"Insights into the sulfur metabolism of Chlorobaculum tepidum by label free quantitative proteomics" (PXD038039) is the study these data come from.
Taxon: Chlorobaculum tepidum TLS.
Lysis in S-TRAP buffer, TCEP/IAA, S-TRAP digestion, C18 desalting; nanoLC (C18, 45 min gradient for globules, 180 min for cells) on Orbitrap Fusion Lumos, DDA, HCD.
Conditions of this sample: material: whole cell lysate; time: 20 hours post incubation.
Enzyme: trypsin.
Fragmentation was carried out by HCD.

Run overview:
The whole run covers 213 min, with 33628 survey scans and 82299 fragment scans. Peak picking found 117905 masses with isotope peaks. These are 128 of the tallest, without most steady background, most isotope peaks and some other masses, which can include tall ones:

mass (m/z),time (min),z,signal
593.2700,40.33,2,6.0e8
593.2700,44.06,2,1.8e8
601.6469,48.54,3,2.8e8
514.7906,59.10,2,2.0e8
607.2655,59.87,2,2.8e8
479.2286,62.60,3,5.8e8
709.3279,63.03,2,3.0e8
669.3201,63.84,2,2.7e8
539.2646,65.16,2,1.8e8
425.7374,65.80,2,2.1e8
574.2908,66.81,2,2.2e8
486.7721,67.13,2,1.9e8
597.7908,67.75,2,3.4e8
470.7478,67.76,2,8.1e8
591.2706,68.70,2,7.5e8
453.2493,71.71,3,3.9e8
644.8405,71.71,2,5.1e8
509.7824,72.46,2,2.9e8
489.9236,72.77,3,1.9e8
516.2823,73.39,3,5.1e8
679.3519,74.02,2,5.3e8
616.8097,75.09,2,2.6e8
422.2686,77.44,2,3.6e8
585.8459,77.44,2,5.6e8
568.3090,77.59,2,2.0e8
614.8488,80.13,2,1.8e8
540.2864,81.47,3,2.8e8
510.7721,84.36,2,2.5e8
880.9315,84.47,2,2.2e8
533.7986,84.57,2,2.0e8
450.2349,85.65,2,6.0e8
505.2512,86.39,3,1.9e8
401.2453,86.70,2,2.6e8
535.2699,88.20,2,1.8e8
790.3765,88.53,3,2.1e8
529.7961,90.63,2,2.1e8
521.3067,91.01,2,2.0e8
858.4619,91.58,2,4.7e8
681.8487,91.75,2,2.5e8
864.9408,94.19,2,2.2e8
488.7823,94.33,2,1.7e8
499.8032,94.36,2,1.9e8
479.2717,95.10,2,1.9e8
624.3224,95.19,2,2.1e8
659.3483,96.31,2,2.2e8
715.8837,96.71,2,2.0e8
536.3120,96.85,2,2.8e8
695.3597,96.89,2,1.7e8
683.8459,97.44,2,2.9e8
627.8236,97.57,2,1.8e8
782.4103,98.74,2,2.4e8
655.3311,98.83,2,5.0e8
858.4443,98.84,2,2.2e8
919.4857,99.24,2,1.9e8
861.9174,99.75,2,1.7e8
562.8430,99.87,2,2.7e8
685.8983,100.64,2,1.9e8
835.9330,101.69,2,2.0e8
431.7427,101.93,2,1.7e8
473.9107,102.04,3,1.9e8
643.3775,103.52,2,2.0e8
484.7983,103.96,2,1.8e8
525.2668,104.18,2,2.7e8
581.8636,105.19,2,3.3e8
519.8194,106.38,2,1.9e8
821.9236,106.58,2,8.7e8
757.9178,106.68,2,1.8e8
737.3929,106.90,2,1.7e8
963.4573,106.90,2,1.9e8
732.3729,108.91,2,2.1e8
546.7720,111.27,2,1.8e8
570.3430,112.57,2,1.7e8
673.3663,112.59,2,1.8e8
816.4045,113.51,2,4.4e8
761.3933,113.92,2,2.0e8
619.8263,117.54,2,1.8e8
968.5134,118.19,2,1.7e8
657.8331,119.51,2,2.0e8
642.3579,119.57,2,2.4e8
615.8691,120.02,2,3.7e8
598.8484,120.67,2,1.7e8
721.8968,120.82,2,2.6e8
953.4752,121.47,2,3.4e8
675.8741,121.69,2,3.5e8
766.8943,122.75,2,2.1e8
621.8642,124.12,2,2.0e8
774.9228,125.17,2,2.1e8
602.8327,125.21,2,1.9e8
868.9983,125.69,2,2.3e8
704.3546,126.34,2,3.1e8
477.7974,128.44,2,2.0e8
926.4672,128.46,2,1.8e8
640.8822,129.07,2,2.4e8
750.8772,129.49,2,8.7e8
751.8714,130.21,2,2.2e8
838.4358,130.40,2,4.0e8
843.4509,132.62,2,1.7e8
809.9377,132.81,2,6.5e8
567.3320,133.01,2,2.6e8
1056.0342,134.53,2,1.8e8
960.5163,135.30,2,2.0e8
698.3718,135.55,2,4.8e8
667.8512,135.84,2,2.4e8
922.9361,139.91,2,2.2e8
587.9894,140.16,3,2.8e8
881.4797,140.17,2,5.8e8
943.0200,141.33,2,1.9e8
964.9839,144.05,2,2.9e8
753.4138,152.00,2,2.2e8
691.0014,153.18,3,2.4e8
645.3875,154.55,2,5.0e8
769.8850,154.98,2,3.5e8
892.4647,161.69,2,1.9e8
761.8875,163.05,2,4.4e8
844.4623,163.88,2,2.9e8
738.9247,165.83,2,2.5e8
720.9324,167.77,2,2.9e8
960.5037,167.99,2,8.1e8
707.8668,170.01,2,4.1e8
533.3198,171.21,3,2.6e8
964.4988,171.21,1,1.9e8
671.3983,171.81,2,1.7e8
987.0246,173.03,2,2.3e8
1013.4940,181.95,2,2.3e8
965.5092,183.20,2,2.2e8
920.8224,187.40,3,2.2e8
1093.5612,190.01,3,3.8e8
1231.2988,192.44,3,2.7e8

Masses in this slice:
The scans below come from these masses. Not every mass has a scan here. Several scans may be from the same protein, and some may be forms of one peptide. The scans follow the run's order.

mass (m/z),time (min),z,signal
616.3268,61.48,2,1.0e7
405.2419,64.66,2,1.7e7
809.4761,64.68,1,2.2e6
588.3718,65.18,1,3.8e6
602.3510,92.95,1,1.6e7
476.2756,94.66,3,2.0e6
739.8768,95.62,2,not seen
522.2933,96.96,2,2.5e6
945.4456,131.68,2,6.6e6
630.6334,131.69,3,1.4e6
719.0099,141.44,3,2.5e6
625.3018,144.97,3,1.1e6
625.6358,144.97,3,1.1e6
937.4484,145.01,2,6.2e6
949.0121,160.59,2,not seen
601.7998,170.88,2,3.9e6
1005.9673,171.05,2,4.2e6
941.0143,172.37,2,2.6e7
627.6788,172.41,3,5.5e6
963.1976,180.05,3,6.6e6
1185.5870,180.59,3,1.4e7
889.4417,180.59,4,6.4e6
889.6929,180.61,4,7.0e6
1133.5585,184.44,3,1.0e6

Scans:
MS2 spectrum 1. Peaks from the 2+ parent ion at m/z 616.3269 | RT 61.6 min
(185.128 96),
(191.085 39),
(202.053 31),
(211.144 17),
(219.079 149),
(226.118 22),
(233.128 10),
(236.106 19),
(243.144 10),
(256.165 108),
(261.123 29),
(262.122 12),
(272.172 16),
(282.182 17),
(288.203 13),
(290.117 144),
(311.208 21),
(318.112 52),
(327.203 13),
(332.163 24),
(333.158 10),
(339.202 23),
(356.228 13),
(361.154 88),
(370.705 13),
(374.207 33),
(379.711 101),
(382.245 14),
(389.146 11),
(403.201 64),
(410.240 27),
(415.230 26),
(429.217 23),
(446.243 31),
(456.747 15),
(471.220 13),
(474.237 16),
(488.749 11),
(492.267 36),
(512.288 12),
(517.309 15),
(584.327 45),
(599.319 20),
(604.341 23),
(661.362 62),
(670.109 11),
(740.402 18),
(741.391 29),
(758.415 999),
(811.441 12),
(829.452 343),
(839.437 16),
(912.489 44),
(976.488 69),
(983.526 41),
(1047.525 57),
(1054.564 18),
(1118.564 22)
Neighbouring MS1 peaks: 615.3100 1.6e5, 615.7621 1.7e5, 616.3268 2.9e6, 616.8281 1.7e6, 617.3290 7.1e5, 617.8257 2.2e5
Proposed sequence: IAAM[+15.9949]APGSSAAIR
Posterior probability: 0.99
From: Serine protease (CT1447, Q8KCH4)
What each peak is:
288.203: y2
517.309: y5
604.341: y6
661.362: y7
758.415: y8
379.711: y8++
829.452: y9
415.230: y9++
976.488: y10
488.749: y10++
1047.525: y11
1118.564: y12
185.128: b2
256.165: b3
403.201: b4
474.237: b5
740.402: y8-H2O
741.391: y8-NH3
370.705: y8-H2O++
811.441: y9-H2O
912.489: y10-CH4SO
456.747: y10-CH4SO++
983.526: y11-CH4SO
1054.564: y12-CH4SO
339.202: b4-CH4SO
410.240: b5-CH4SO
446.243: a5
584.327: parent-CH4SO++
191.085: internal AM[+15.9949]-CO
219.079: internal AM[+15.9949]
226.118: internal APG
290.117: internal AAM[+15.9949]
361.154: internal AAM[+15.9949]A
471.220: internal PGSSAA

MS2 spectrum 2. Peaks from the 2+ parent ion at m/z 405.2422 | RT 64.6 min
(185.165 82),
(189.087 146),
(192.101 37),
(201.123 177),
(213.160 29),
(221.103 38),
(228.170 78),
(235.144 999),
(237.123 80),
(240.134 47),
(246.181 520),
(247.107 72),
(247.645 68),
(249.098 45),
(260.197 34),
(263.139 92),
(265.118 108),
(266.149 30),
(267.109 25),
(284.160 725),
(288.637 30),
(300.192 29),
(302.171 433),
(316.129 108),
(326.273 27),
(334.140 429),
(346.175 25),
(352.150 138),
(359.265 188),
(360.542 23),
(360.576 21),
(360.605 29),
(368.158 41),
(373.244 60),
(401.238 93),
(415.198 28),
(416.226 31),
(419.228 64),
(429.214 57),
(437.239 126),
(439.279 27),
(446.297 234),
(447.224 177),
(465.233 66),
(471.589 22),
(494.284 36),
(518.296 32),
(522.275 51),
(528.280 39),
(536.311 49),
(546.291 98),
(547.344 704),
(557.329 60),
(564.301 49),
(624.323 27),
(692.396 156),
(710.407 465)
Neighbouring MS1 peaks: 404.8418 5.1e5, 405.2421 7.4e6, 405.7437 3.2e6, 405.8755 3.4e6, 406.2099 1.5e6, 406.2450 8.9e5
Proposed sequence: VYTSLVK
Posterior probability: 0.99
From: Serine protease (CT1447, Q8KCH4)
What each peak is:
246.181: y2
359.265: y3
446.297: y4
547.344: y5
710.407: y6
263.139: b2
564.301: b5
228.170: y2-H2O
692.396: y6-H2O
346.175: b3-H2O
546.291: b5-H2O
235.144: a2
536.311: a5
185.165: internal LV-CO
189.087: internal TS
201.123: internal SL
213.160: internal LV
237.123: internal YT-CO
247.107: internal YT-H2O
265.118: internal YT
284.160: internal TSL-H2O
300.192: internal SLV
302.171: internal TSL
334.140: internal YTS-H2O
352.150: internal YTS
401.238: internal TSLV
465.233: internal YTSL

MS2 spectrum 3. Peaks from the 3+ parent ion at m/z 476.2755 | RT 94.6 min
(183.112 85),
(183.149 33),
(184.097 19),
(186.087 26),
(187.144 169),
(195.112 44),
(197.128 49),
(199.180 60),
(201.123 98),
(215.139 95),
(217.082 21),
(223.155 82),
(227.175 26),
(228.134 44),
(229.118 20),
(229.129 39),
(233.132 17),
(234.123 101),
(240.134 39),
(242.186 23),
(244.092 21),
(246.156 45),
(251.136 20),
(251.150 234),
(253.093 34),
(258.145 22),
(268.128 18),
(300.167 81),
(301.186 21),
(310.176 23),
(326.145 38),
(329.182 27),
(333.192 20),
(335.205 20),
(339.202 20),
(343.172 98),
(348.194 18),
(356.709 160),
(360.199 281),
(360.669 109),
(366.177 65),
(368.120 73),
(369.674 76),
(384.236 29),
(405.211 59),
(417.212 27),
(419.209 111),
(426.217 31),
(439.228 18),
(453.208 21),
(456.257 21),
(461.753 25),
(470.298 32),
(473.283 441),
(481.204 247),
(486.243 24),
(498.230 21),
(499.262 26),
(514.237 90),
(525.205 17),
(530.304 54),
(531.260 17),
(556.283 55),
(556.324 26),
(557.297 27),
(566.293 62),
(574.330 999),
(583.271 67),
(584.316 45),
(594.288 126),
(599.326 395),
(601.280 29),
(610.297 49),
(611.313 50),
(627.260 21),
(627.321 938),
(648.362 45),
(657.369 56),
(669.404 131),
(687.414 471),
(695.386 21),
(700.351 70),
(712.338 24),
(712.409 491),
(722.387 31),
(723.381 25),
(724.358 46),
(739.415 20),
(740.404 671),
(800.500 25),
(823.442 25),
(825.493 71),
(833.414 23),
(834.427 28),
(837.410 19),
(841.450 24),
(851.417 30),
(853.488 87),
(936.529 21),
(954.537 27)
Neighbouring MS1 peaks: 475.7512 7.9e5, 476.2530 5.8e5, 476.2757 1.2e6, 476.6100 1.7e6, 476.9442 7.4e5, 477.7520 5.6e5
Proposed sequence: INRDGAILTLNAR
Posterior probability: 0.99
From: Serine protease (CT1447, Q8KCH4)
What each peak is:
246.156: y2
360.199: y3
473.283: y4
574.330: y5
687.414: y6
800.500: y7
657.369: y12++
228.134: b2
384.236: b3
499.262: b4
556.283: b5
627.321: b6
740.404: b7
853.488: b8
954.537: b9
229.129: y2-NH3
343.172: y3-NH3
456.257: y4-NH3
556.324: y5-H2O
669.404: y6-H2O
335.205: y6-H2O++
648.362: y12-H2O++
610.297: b6-NH3
722.387: b7-H2O
723.381: b7-NH3
936.529: b9-H2O
599.326: a6
712.409: a7
825.493: a8
186.087: internal NA
187.144: internal LT-CO
197.128: internal LT-H2O
199.180: internal IL-CO
215.139: internal LT
227.175: internal IL
244.092: internal DGA
329.182: internal TLN

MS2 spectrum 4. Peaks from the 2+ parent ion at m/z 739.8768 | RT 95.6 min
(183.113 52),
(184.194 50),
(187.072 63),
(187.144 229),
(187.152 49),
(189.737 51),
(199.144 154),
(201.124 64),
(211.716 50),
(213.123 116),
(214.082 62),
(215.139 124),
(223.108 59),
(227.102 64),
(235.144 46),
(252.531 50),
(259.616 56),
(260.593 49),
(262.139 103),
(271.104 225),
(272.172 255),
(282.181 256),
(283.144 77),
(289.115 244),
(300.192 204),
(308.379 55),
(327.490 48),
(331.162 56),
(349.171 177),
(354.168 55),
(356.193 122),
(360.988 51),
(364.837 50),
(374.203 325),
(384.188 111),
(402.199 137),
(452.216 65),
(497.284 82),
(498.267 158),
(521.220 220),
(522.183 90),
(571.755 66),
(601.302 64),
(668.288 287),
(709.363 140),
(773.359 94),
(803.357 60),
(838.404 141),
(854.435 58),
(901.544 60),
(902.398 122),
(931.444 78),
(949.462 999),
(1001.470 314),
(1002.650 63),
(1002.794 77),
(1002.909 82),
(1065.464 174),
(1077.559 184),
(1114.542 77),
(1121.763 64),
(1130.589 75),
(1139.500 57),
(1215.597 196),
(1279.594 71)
Proposed sequence: SGSGLKPIAFGDSDK
Posterior probability: 0.99
From: Serine protease (CT1447, Q8KCH4)
What each peak is:
262.139: y2
349.171: y3
521.220: y5
668.288: y6
949.462: y9
1077.559: y10
289.115: b4
402.199: b5
1130.589: b12
331.162: y3-H2O
931.444: y9-H2O
214.082: b3-H2O
271.104: b4-H2O
384.188: b5-H2O
374.203: a5
282.181: internal PIA
601.302: internal PIAFGD

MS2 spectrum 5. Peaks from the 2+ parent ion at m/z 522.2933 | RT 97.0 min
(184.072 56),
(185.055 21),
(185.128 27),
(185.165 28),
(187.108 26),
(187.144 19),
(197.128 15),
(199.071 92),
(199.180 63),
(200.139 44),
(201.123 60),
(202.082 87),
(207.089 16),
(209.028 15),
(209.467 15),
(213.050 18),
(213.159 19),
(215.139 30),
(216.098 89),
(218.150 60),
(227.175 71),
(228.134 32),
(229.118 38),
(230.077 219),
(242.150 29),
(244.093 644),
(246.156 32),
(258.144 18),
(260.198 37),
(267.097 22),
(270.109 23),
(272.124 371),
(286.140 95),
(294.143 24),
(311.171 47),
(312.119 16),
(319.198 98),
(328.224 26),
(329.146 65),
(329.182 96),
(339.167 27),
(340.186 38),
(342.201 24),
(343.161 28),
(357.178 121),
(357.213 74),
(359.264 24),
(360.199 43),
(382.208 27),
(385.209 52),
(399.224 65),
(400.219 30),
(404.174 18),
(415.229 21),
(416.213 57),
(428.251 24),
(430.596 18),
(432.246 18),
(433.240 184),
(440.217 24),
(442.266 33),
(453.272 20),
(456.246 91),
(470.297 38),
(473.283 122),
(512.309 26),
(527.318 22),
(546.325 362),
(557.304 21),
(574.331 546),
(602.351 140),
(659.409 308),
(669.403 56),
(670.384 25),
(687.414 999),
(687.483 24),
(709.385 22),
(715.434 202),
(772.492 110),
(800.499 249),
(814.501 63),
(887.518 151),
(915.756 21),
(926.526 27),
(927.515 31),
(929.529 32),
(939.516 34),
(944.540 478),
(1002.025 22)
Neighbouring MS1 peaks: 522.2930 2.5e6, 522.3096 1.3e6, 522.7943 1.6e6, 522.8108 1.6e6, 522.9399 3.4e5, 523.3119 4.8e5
Compared with scan 3, the neutral mass is about 383.23 Da lighter. The peaks in common include that scan's y2, y3, y4, y5, y6 and y7. Moved by the same mass: scan 3's b6 to 244.093 (b3 here), b7 to 357.178 (b4 here).
Proposed sequence: DGAILTLNAR
Posterior probability: 0.99
From: Serine protease (CT1447, Q8KCH4)
What each peak is:
246.156: y2
360.199: y3
473.283: y4
574.331: y5
687.414: y6
800.499: y7
244.093: b3
357.178: b4
557.304: y5-NH3
669.403: y6-H2O
670.384: y6-NH3
339.167: b4-H2O
216.098: a3
329.182: a4
242.150: internal GAI
328.224: internal ILT
400.219: internal TLNA
442.266: internal LTLN
Probably mixed in: VGDLLLNTAK [z=2] - y2 218.150, b3 272.124, y3 319.198, b4 385.209, y4 433.240, y5 546.325, y6 659.409, y7 772.492, y8 887.518, y9 944.540

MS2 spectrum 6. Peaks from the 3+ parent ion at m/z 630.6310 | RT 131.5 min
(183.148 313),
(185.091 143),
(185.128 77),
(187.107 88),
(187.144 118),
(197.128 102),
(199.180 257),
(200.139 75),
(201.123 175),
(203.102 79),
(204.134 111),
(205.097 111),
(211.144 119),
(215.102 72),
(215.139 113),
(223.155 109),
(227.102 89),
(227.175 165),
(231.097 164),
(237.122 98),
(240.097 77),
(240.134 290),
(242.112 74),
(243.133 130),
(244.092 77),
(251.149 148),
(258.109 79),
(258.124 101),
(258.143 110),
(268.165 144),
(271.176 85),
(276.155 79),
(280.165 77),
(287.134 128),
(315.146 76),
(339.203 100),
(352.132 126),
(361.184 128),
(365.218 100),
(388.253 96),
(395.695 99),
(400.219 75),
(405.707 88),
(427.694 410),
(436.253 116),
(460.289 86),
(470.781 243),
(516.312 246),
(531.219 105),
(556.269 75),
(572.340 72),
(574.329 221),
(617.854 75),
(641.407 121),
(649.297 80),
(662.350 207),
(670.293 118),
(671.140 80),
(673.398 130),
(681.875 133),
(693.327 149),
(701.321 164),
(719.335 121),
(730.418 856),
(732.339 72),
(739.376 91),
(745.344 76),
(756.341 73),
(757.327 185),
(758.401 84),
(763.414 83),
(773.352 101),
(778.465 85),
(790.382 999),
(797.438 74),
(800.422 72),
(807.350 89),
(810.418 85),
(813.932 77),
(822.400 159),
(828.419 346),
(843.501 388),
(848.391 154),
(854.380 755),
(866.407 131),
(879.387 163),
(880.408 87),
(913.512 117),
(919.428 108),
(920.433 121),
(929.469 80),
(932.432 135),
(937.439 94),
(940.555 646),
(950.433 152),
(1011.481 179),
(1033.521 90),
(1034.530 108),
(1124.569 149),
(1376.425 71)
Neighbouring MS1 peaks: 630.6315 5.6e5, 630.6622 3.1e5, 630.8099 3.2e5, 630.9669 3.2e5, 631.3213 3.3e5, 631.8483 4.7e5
Proposed sequence: TGGFEGIGFAVPSNM[+15.9949]AYR
Posterior probability: 0.90
From: Serine protease (CT1447, Q8KCH4)
What each peak is:
670.293: y5
757.327: y6
854.380: y7
427.694: y7++
719.335: b8
866.407: b9
937.439: b10
693.327: y6-CH4SO
790.382: y7-CH4SO
395.695: y7-CH4SO++
531.219: b6-H2O
701.321: b8-H2O
848.391: b9-H2O
919.428: b10-H2O
920.433: b10-H2O M+1
Probably mixed in: FGM[+15.9949]PSITEAPLGVNATLR [z=3] - b2 205.097, b3 352.132, y4 460.289, y5 574.329, b6 649.297, y6 673.398, y7 730.418, y8 843.501, b8 879.387, y9 940.555, b9 950.433

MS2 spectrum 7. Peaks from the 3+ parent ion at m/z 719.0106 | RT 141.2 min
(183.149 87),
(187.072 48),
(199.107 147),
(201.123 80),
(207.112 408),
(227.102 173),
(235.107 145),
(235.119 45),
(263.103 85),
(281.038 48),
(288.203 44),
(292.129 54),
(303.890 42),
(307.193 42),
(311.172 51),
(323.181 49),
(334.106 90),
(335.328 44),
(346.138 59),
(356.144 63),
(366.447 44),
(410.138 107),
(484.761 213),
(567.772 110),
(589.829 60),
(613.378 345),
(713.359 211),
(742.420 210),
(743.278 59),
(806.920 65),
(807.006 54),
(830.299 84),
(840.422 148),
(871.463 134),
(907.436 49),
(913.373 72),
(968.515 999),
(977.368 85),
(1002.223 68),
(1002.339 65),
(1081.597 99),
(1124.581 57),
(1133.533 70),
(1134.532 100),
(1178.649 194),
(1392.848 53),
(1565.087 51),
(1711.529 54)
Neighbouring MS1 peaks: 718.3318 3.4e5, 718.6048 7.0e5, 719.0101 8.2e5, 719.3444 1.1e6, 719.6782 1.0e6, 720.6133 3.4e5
Proposed sequence: SFGEM[+15.9949]FDFPLPEEPNVRK
Posterior probability: 0.99
From: Serine protease (CT1447, Q8KCH4)
What each peak is:
613.378: y5
307.193: y5++
742.420: y6
871.463: y7
968.515: y8
484.761: y8++
1081.597: y9
1178.649: y10
589.829: y10++
235.107: b2
292.129: b3
830.299: b7
977.368: b8
913.373: b8-CH4SO
207.112: a2
187.072: internal GE
199.107: internal PE-CO
227.102: internal PE
263.103: internal FD
311.172: internal PNV
334.106: internal GEM[+15.9949]
356.144: internal PEE
410.138: internal M[+15.9949]FD

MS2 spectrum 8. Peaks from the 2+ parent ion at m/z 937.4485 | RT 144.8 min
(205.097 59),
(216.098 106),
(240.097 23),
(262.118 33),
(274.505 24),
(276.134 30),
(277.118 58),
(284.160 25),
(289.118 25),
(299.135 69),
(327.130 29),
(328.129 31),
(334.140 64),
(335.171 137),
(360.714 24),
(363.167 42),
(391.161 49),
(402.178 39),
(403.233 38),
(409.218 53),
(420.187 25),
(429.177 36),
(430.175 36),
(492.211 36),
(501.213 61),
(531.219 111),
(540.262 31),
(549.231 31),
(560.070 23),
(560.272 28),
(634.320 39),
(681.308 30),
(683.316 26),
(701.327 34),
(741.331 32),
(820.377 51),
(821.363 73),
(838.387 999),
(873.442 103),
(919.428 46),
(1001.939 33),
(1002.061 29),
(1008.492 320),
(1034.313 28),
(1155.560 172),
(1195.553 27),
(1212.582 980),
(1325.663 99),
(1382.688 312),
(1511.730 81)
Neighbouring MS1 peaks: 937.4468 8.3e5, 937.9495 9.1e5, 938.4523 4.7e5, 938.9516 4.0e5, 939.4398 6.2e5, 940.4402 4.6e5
Proposed sequence: TGGFEGIGFAVPSNMAYR
Posterior probability: 0.99
From: Serine protease (CT1447, Q8KCH4)
What each peak is:
409.218: y3
540.262: y4
741.331: y6
838.387: y7
1008.492: y9
1155.560: y10
1212.582: y11
1325.663: y12
1382.688: y13
1511.730: y14
216.098: b3
363.167: b4
492.211: b5
549.231: b6
820.377: y7-H2O
821.363: y7-NH3
1195.553: y11-NH3
531.219: b6-H2O
701.327: b8-H2O
919.428: b10-H2O
335.171: a4
205.097: internal GF
262.118: internal GGF
276.134: internal GFA
277.118: internal FE
284.160: internal VPS
299.135: internal PSN
334.140: internal GFE
391.161: internal GGFE
430.175: internal PSNM
501.213: internal PSNMA

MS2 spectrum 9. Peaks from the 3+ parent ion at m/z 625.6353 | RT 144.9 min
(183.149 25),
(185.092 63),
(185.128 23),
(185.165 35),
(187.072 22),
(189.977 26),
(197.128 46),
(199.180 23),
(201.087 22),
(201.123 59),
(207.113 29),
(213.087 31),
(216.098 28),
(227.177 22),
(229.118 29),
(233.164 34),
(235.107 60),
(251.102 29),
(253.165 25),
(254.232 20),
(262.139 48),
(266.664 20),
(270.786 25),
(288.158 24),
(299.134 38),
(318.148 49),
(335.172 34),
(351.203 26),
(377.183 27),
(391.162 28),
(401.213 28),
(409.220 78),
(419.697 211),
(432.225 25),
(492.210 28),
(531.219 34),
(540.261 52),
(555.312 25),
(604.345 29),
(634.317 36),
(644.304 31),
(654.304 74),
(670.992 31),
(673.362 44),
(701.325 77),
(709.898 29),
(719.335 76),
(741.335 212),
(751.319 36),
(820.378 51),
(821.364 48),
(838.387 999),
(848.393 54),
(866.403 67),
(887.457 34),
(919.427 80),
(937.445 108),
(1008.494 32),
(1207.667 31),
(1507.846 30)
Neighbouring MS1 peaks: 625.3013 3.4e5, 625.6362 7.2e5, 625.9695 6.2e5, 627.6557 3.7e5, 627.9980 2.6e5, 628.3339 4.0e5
Proposed sequence: TGGFEGIGFAVPSNMAYR at M+1
Posterior probability: 0.99
From: Serine protease (CT1447, Q8KCH4)
What each peak is:
409.220: y3
540.261: y4
654.304: y5
741.335: y6
838.387: y7
419.697: y7++
1008.494: y9
216.098: b3
492.210: b5
719.335: b8
866.403: b9
937.445: b10
820.378: y7-H2O
821.364: y7-NH3
531.219: b6-H2O
644.304: b7-H2O
701.325: b8-H2O
848.393: b9-H2O
919.427: b10-H2O
185.092: internal PS
187.072: internal EG
197.128: internal VP
207.113: internal AY-CO
235.107: internal AY
299.134: internal PSN
391.162: internal GGFE

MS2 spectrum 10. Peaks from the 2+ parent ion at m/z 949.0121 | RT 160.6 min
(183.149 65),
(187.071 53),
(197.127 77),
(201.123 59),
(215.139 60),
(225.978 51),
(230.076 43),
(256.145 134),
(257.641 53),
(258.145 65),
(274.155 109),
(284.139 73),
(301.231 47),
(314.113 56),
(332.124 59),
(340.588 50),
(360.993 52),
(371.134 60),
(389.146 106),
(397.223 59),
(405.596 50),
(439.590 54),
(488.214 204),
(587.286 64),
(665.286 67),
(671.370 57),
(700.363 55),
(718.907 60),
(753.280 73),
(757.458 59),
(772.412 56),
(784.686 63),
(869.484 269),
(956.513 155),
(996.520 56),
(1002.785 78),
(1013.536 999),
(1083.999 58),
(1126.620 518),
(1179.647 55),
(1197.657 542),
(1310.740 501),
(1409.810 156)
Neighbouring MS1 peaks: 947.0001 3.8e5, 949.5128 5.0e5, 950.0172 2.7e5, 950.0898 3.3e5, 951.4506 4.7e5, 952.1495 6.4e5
Proposed sequence: VGEW[+15.9949]VLAIGSPLGENLAR
Posterior probability: 0.40
Lower-ranked matches: something unlisted, probability 0.60
From: Serine protease (CT1447, Q8KCH4), if the peptide is right
What each peak is:
869.484: y8
956.513: y9
1013.536: y10
1126.620: y11
1197.657: y12
1310.740: y13
1409.810: y14
488.214: b4
587.286: b5
700.363: b6
1179.647: y12-H2O
258.145: a3
187.071: internal GE
314.113: internal EW[+15.9949]-H2O
332.124: internal EW[+15.9949]
371.134: internal GEW[+15.9949]-H2O
389.146: internal GEW[+15.9949]

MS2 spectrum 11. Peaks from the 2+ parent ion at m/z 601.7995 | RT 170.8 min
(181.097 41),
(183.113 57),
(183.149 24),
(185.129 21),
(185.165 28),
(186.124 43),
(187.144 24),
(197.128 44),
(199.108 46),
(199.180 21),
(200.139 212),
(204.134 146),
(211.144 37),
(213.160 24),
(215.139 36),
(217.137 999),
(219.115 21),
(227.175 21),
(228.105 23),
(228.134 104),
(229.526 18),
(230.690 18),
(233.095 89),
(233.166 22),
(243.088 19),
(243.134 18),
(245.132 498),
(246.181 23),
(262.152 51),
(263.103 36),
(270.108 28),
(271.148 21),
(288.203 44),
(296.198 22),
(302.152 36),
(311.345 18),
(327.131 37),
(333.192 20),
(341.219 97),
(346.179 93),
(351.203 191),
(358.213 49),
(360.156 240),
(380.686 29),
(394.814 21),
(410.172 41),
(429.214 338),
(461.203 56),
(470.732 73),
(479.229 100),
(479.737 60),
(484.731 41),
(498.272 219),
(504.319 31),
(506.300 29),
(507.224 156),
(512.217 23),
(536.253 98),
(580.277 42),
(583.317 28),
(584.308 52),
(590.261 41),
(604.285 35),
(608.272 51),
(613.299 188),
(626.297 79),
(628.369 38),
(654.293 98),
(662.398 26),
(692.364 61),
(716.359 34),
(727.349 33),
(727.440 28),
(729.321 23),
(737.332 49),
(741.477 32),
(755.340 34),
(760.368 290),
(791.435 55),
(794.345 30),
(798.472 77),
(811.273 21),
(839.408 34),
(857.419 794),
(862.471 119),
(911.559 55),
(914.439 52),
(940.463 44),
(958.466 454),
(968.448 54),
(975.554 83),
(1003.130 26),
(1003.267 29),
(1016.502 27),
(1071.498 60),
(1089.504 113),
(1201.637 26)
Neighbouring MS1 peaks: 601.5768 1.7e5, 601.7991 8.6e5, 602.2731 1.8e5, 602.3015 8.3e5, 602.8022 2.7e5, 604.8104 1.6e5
Proposed sequence: IMTPFDFFGK
Posterior probability: 0.99
From: Serine protease (CT1447, Q8KCH4)
What each peak is:
204.134: y2
351.203: y3
498.272: y4
613.299: y5
760.368: y6
380.686: y6++
857.419: y7
429.214: y7++
958.466: y8
479.737: y8++
1089.504: y9
245.132: b2
346.179: b3
186.124: y2-H2O
333.192: y3-H2O
839.408: y7-H2O
940.463: y8-H2O
470.732: y8-H2O++
1071.498: y9-H2O
536.253: y9-H2O++
217.137: a2
181.097: internal TP-H2O
199.108: internal TP
233.095: internal MT
263.103: internal FD
360.156: internal PFD
410.172: internal FDF
461.203: internal TPFD
507.224: internal PFDF
654.293: internal PFDFF

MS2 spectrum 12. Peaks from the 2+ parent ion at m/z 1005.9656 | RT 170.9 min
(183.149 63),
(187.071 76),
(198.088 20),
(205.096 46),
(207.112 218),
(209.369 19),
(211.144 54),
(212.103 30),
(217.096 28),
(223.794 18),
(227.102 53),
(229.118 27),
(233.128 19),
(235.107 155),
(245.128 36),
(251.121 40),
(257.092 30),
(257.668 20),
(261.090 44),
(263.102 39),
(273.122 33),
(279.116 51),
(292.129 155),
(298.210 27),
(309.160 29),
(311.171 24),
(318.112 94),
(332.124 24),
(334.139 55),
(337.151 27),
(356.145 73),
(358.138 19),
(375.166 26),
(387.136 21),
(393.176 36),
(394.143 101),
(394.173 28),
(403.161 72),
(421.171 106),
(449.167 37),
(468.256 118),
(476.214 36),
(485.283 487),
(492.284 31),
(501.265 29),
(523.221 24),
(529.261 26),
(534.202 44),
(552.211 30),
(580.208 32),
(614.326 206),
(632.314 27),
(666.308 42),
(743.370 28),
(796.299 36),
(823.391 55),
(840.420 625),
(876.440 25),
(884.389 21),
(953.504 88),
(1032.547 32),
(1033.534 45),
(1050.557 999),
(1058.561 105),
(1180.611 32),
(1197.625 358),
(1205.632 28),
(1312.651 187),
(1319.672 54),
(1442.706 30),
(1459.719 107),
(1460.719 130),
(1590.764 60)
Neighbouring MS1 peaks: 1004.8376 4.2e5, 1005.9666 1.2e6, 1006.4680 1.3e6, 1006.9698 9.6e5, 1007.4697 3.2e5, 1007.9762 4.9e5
Proposed sequence: SFGEMFDFPLPEEPNVR
Posterior probability: 0.99
From: Serine protease (CT1447, Q8KCH4)
What each peak is:
485.283: y4
614.326: y5
743.370: y6
840.420: y7
953.504: y8
1050.557: y9
1197.625: y10
1312.651: y11
1459.719: y12
1590.764: y13
235.107: b2
292.129: b3
421.171: b4
552.211: b5
468.256: y4-NH3
823.391: y7-NH3
1032.547: y9-H2O
1033.534: y9-NH3
1442.706: y12-NH3
217.096: b2-H2O
403.161: b4-H2O
534.202: b5-H2O
796.299: b7-H2O
207.112: a2
393.176: a4
183.149: internal PL-CO
187.071: internal GE
205.096: internal FG
211.144: internal PL
212.103: internal PN
227.102: internal PE
245.128: internal FP
251.121: internal MF-CO
261.090: internal EM
263.102: internal FD
279.116: internal MF
311.171: internal PNV
318.112: internal GEM
334.139: internal FGE
356.145: internal PEE
394.143: internal MFD
666.308: internal PEEPNV
1460.719: y12 M+1

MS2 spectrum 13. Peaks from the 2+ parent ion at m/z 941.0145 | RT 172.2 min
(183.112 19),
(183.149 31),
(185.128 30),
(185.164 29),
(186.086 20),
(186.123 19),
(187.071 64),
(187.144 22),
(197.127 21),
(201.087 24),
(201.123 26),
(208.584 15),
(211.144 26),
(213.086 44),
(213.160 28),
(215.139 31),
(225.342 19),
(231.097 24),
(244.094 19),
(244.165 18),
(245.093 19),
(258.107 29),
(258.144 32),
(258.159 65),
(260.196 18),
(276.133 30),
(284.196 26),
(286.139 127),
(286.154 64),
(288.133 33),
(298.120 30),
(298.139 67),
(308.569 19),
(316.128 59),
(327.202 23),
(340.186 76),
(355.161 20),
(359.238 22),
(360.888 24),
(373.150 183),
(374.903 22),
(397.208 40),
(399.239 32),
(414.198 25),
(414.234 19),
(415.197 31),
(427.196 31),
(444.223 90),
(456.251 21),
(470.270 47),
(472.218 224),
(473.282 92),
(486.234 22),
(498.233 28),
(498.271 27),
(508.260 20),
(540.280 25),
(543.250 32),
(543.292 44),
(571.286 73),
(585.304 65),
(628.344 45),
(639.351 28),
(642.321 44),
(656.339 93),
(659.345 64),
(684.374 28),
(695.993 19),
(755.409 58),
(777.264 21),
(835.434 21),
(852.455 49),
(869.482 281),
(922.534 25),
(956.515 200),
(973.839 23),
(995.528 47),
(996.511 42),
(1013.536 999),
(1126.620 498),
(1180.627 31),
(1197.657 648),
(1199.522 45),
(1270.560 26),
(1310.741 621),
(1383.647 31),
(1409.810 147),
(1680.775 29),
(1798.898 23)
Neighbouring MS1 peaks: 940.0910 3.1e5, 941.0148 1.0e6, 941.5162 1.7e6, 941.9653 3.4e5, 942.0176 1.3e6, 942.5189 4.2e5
Proposed sequence: VGEWVLAIGSPLGENLAR
Posterior probability: 0.99
From: Serine protease (CT1447, Q8KCH4)
What each peak is:
359.238: y3
473.282: y4
659.345: y6
869.482: y8
956.515: y9
1013.536: y10
1126.620: y11
1197.657: y12
1310.741: y13
1409.810: y14
286.139: b3
472.218: b4
571.286: b5
684.374: b6
755.409: b7
456.251: y4-NH3
585.304: y5-NH3
642.321: y6-NH3
852.455: y8-NH3
995.528: y10-H2O
996.511: y10-NH3
498.271: y10-H2O++
1180.627: y12-NH3
258.144: a3
444.223: a4
543.292: a5
183.149: internal PL-CO
185.128: internal LA
185.164: internal VL-CO
187.071: internal GE
211.144: internal PL
213.160: internal VL
244.094: internal EN
258.159: internal WV-CO
284.196: internal VLA
286.154: internal WV
288.133: internal EW-CO
298.120: internal EW-H2O
316.128: internal EW
373.150: internal GEW
397.208: internal PLGE
399.239: internal WVL
414.198: internal LGEN
415.197: internal EWV

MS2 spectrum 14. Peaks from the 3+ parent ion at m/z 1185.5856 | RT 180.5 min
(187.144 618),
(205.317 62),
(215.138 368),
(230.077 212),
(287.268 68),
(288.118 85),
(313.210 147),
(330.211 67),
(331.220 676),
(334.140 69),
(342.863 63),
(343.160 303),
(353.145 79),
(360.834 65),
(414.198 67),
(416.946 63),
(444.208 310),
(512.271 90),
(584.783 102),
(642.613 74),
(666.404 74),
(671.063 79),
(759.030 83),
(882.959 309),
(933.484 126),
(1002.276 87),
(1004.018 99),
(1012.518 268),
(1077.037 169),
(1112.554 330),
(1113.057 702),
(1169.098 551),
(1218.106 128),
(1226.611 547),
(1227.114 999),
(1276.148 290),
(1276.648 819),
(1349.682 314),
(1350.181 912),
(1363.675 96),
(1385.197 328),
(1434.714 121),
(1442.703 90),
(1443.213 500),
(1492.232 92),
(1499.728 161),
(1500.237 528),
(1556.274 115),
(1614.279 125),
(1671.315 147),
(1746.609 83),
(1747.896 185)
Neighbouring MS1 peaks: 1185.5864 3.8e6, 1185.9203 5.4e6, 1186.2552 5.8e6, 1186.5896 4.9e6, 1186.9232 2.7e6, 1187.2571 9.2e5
Proposed sequence: TLNDLNDAFVDIAESATPSVVTIYTETEVDRR
Posterior probability: 0.99
From: Serine protease (CT1447, Q8KCH4)
What each peak is:
331.220: y2
584.783: y9++
882.959: y15++
933.484: y16++
1012.518: y18++
1077.037: y19++
1112.554: y20++
1169.098: y21++
1226.611: y22++
1276.148: y23++
1349.682: y24++
1385.197: y25++
1442.703: y26++
1499.728: y27++
1556.274: y28++
215.138: b2
444.208: b4
313.210: y2-H2O
1747.896: y15-NH3
1218.106: y22-NH3++
187.144: a2
230.077: internal ND
288.118: internal AES
334.140: internal DAF
343.160: internal LND
414.198: internal LNDA
1113.057: y20++ M+1
1227.114: y22++ M+1
1276.648: y23++ M+1
1350.181: y24++ M+1
1500.237: y27++ M+1

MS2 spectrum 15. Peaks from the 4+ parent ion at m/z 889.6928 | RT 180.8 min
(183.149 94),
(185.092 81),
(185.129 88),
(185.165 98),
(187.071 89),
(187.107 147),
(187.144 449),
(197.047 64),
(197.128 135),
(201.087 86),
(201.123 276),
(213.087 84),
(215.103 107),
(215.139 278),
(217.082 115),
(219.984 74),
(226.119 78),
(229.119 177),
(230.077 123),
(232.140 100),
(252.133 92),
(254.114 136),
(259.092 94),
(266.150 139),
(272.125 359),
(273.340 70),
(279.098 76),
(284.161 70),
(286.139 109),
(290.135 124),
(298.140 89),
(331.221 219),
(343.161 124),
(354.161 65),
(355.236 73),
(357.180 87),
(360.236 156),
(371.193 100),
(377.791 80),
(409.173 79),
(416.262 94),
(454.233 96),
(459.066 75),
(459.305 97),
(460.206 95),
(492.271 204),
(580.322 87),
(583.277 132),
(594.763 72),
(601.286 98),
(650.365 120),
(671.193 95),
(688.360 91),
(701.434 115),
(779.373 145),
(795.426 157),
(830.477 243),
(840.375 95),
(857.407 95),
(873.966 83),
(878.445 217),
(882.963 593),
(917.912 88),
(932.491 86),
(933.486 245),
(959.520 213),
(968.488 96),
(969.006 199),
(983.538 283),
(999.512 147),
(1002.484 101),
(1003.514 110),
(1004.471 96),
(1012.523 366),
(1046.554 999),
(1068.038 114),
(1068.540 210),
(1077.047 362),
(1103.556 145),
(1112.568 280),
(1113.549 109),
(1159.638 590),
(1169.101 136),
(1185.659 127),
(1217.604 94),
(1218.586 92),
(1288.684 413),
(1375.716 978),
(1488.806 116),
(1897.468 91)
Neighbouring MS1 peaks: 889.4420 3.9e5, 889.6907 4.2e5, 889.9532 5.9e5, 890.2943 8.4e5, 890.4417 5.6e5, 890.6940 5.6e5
Proposed sequence: TLNDLNDAFVDIAESATPSVVTIYTETEVDRR at M+1
Posterior probability: 0.90
From: Serine protease (CT1447, Q8KCH4)
What each peak is:
331.221: y2
882.963: y15++
933.486: y16++
969.006: y17++
1012.523: y18++
1077.047: y19++
1112.568: y20++
1169.101: y21++
215.139: b2
857.407: b8
1004.471: b9
1103.556: b10
1218.586: b11
873.966: y15-H2O++
1003.514: y18-H2O++
1068.038: y19-H2O++
1068.540: y19-NH3++
1217.604: y22-H2O++
197.128: b2-H2O
840.375: b8-NH3
187.144: a2
266.150: internal PSV-H2O
284.161: internal PSV
286.139: internal TPS
343.161: internal LND
357.180: internal SATP

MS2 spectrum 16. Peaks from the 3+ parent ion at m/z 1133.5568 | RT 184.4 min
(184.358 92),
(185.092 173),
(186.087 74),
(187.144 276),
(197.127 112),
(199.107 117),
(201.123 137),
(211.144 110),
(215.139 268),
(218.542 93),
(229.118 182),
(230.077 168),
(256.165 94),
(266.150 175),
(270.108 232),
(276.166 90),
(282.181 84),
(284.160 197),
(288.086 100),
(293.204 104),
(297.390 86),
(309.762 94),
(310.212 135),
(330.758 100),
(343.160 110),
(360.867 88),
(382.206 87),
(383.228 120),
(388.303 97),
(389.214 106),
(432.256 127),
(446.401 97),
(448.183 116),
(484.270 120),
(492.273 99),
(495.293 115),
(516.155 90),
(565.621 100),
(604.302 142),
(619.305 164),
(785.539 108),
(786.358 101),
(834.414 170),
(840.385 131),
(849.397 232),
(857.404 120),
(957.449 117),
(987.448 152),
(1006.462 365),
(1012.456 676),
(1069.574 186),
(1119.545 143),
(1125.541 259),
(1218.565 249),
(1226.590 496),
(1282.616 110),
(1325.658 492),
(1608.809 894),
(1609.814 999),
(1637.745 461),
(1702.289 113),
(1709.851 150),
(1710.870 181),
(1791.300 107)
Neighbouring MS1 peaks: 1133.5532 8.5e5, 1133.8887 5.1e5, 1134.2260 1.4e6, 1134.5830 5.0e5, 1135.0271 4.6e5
Proposed sequence: TLNDLNDAFVDIAESATPSVVTIYTETEVDR
Posterior probability: 0.90
From: Serine protease (CT1447, Q8KCH4)
What each peak is:
389.214: y3
619.305: y5
849.397: y7
1012.456: y8
1125.541: y9
1226.590: y10
1325.658: y11
1608.809: y14
1709.851: y15
215.139: b2
786.358: b7
857.404: b8
1218.565: b11
197.127: b2-H2O
987.448: b9-NH3
187.144: a2
185.092: internal PS
199.107: internal TP
201.123: internal VT
229.118: internal DL
230.077: internal ND
266.150: internal PSV-H2O
284.160: internal PSV
343.160: internal LND
383.228: internal PSVV
448.183: internal NDAF
1609.814: y14 M+1

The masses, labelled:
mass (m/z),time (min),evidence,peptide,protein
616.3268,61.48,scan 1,IAAM[+15.9949]APGSSAAIR,Serine protease (Q8KCH4)
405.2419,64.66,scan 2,VYTSLVK,Serine protease (Q8KCH4)
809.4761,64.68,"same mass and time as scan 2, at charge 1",VYTSLVK,Serine protease (Q8KCH4)
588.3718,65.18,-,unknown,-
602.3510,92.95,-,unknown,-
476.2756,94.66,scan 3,INRDGAILTLNAR,Serine protease (Q8KCH4)
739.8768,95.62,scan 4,SGSGLKPIAFGDSDK,Serine protease (Q8KCH4)
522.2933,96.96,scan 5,DGAILTLNAR,Serine protease (Q8KCH4)
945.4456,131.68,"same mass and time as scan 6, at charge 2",TGGFEGIGFAVPSNM[+15.9949]AYR,Serine protease (Q8KCH4)
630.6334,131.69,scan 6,TGGFEGIGFAVPSNM[+15.9949]AYR,Serine protease (Q8KCH4)
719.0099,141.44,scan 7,SFGEM[+15.9949]FDFPLPEEPNVRK,Serine protease (Q8KCH4)
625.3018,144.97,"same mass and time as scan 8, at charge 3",TGGFEGIGFAVPSNMAYR,Serine protease (Q8KCH4)
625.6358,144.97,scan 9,TGGFEGIGFAVPSNMAYR at M+1,Serine protease (Q8KCH4)
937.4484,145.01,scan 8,TGGFEGIGFAVPSNMAYR,Serine protease (Q8KCH4)
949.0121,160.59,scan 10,VGEW[+15.9949]VLAIGSPLGENLAR (only a guess),"Serine protease (Q8KCH4), if the peptide is right"
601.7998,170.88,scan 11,IMTPFDFFGK,Serine protease (Q8KCH4)
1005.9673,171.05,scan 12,SFGEMFDFPLPEEPNVR,Serine protease (Q8KCH4)
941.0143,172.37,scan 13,VGEWVLAIGSPLGENLAR,Serine protease (Q8KCH4)
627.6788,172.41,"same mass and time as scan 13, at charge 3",VGEWVLAIGSPLGENLAR,Serine protease (Q8KCH4)
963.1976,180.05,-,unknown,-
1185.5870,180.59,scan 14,TLNDLNDAFVDIAESATPSVVTIYTETEVDRR,Serine protease (Q8KCH4)
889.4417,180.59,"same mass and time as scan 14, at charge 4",TLNDLNDAFVDIAESATPSVVTIYTETEVDRR,Serine protease (Q8KCH4)
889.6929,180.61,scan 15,TLNDLNDAFVDIAESATPSVVTIYTETEVDRR at M+1,Serine protease (Q8KCH4)
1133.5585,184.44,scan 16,TLNDLNDAFVDIAESATPSVVTIYTETEVDR,Serine protease (Q8KCH4)

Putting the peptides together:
- Scans 1, 2, 3, 4, 5, 6, 7, 8, 9, 11, 12, 13, 14, 15 and 16: 12 peptides of Serine protease (CT1447, Q8KCH4). These scans cover residues 62-121, 181-195, 198-215, 272-296 and 368-393 of its 505 residues. Scan 10 may belong here too.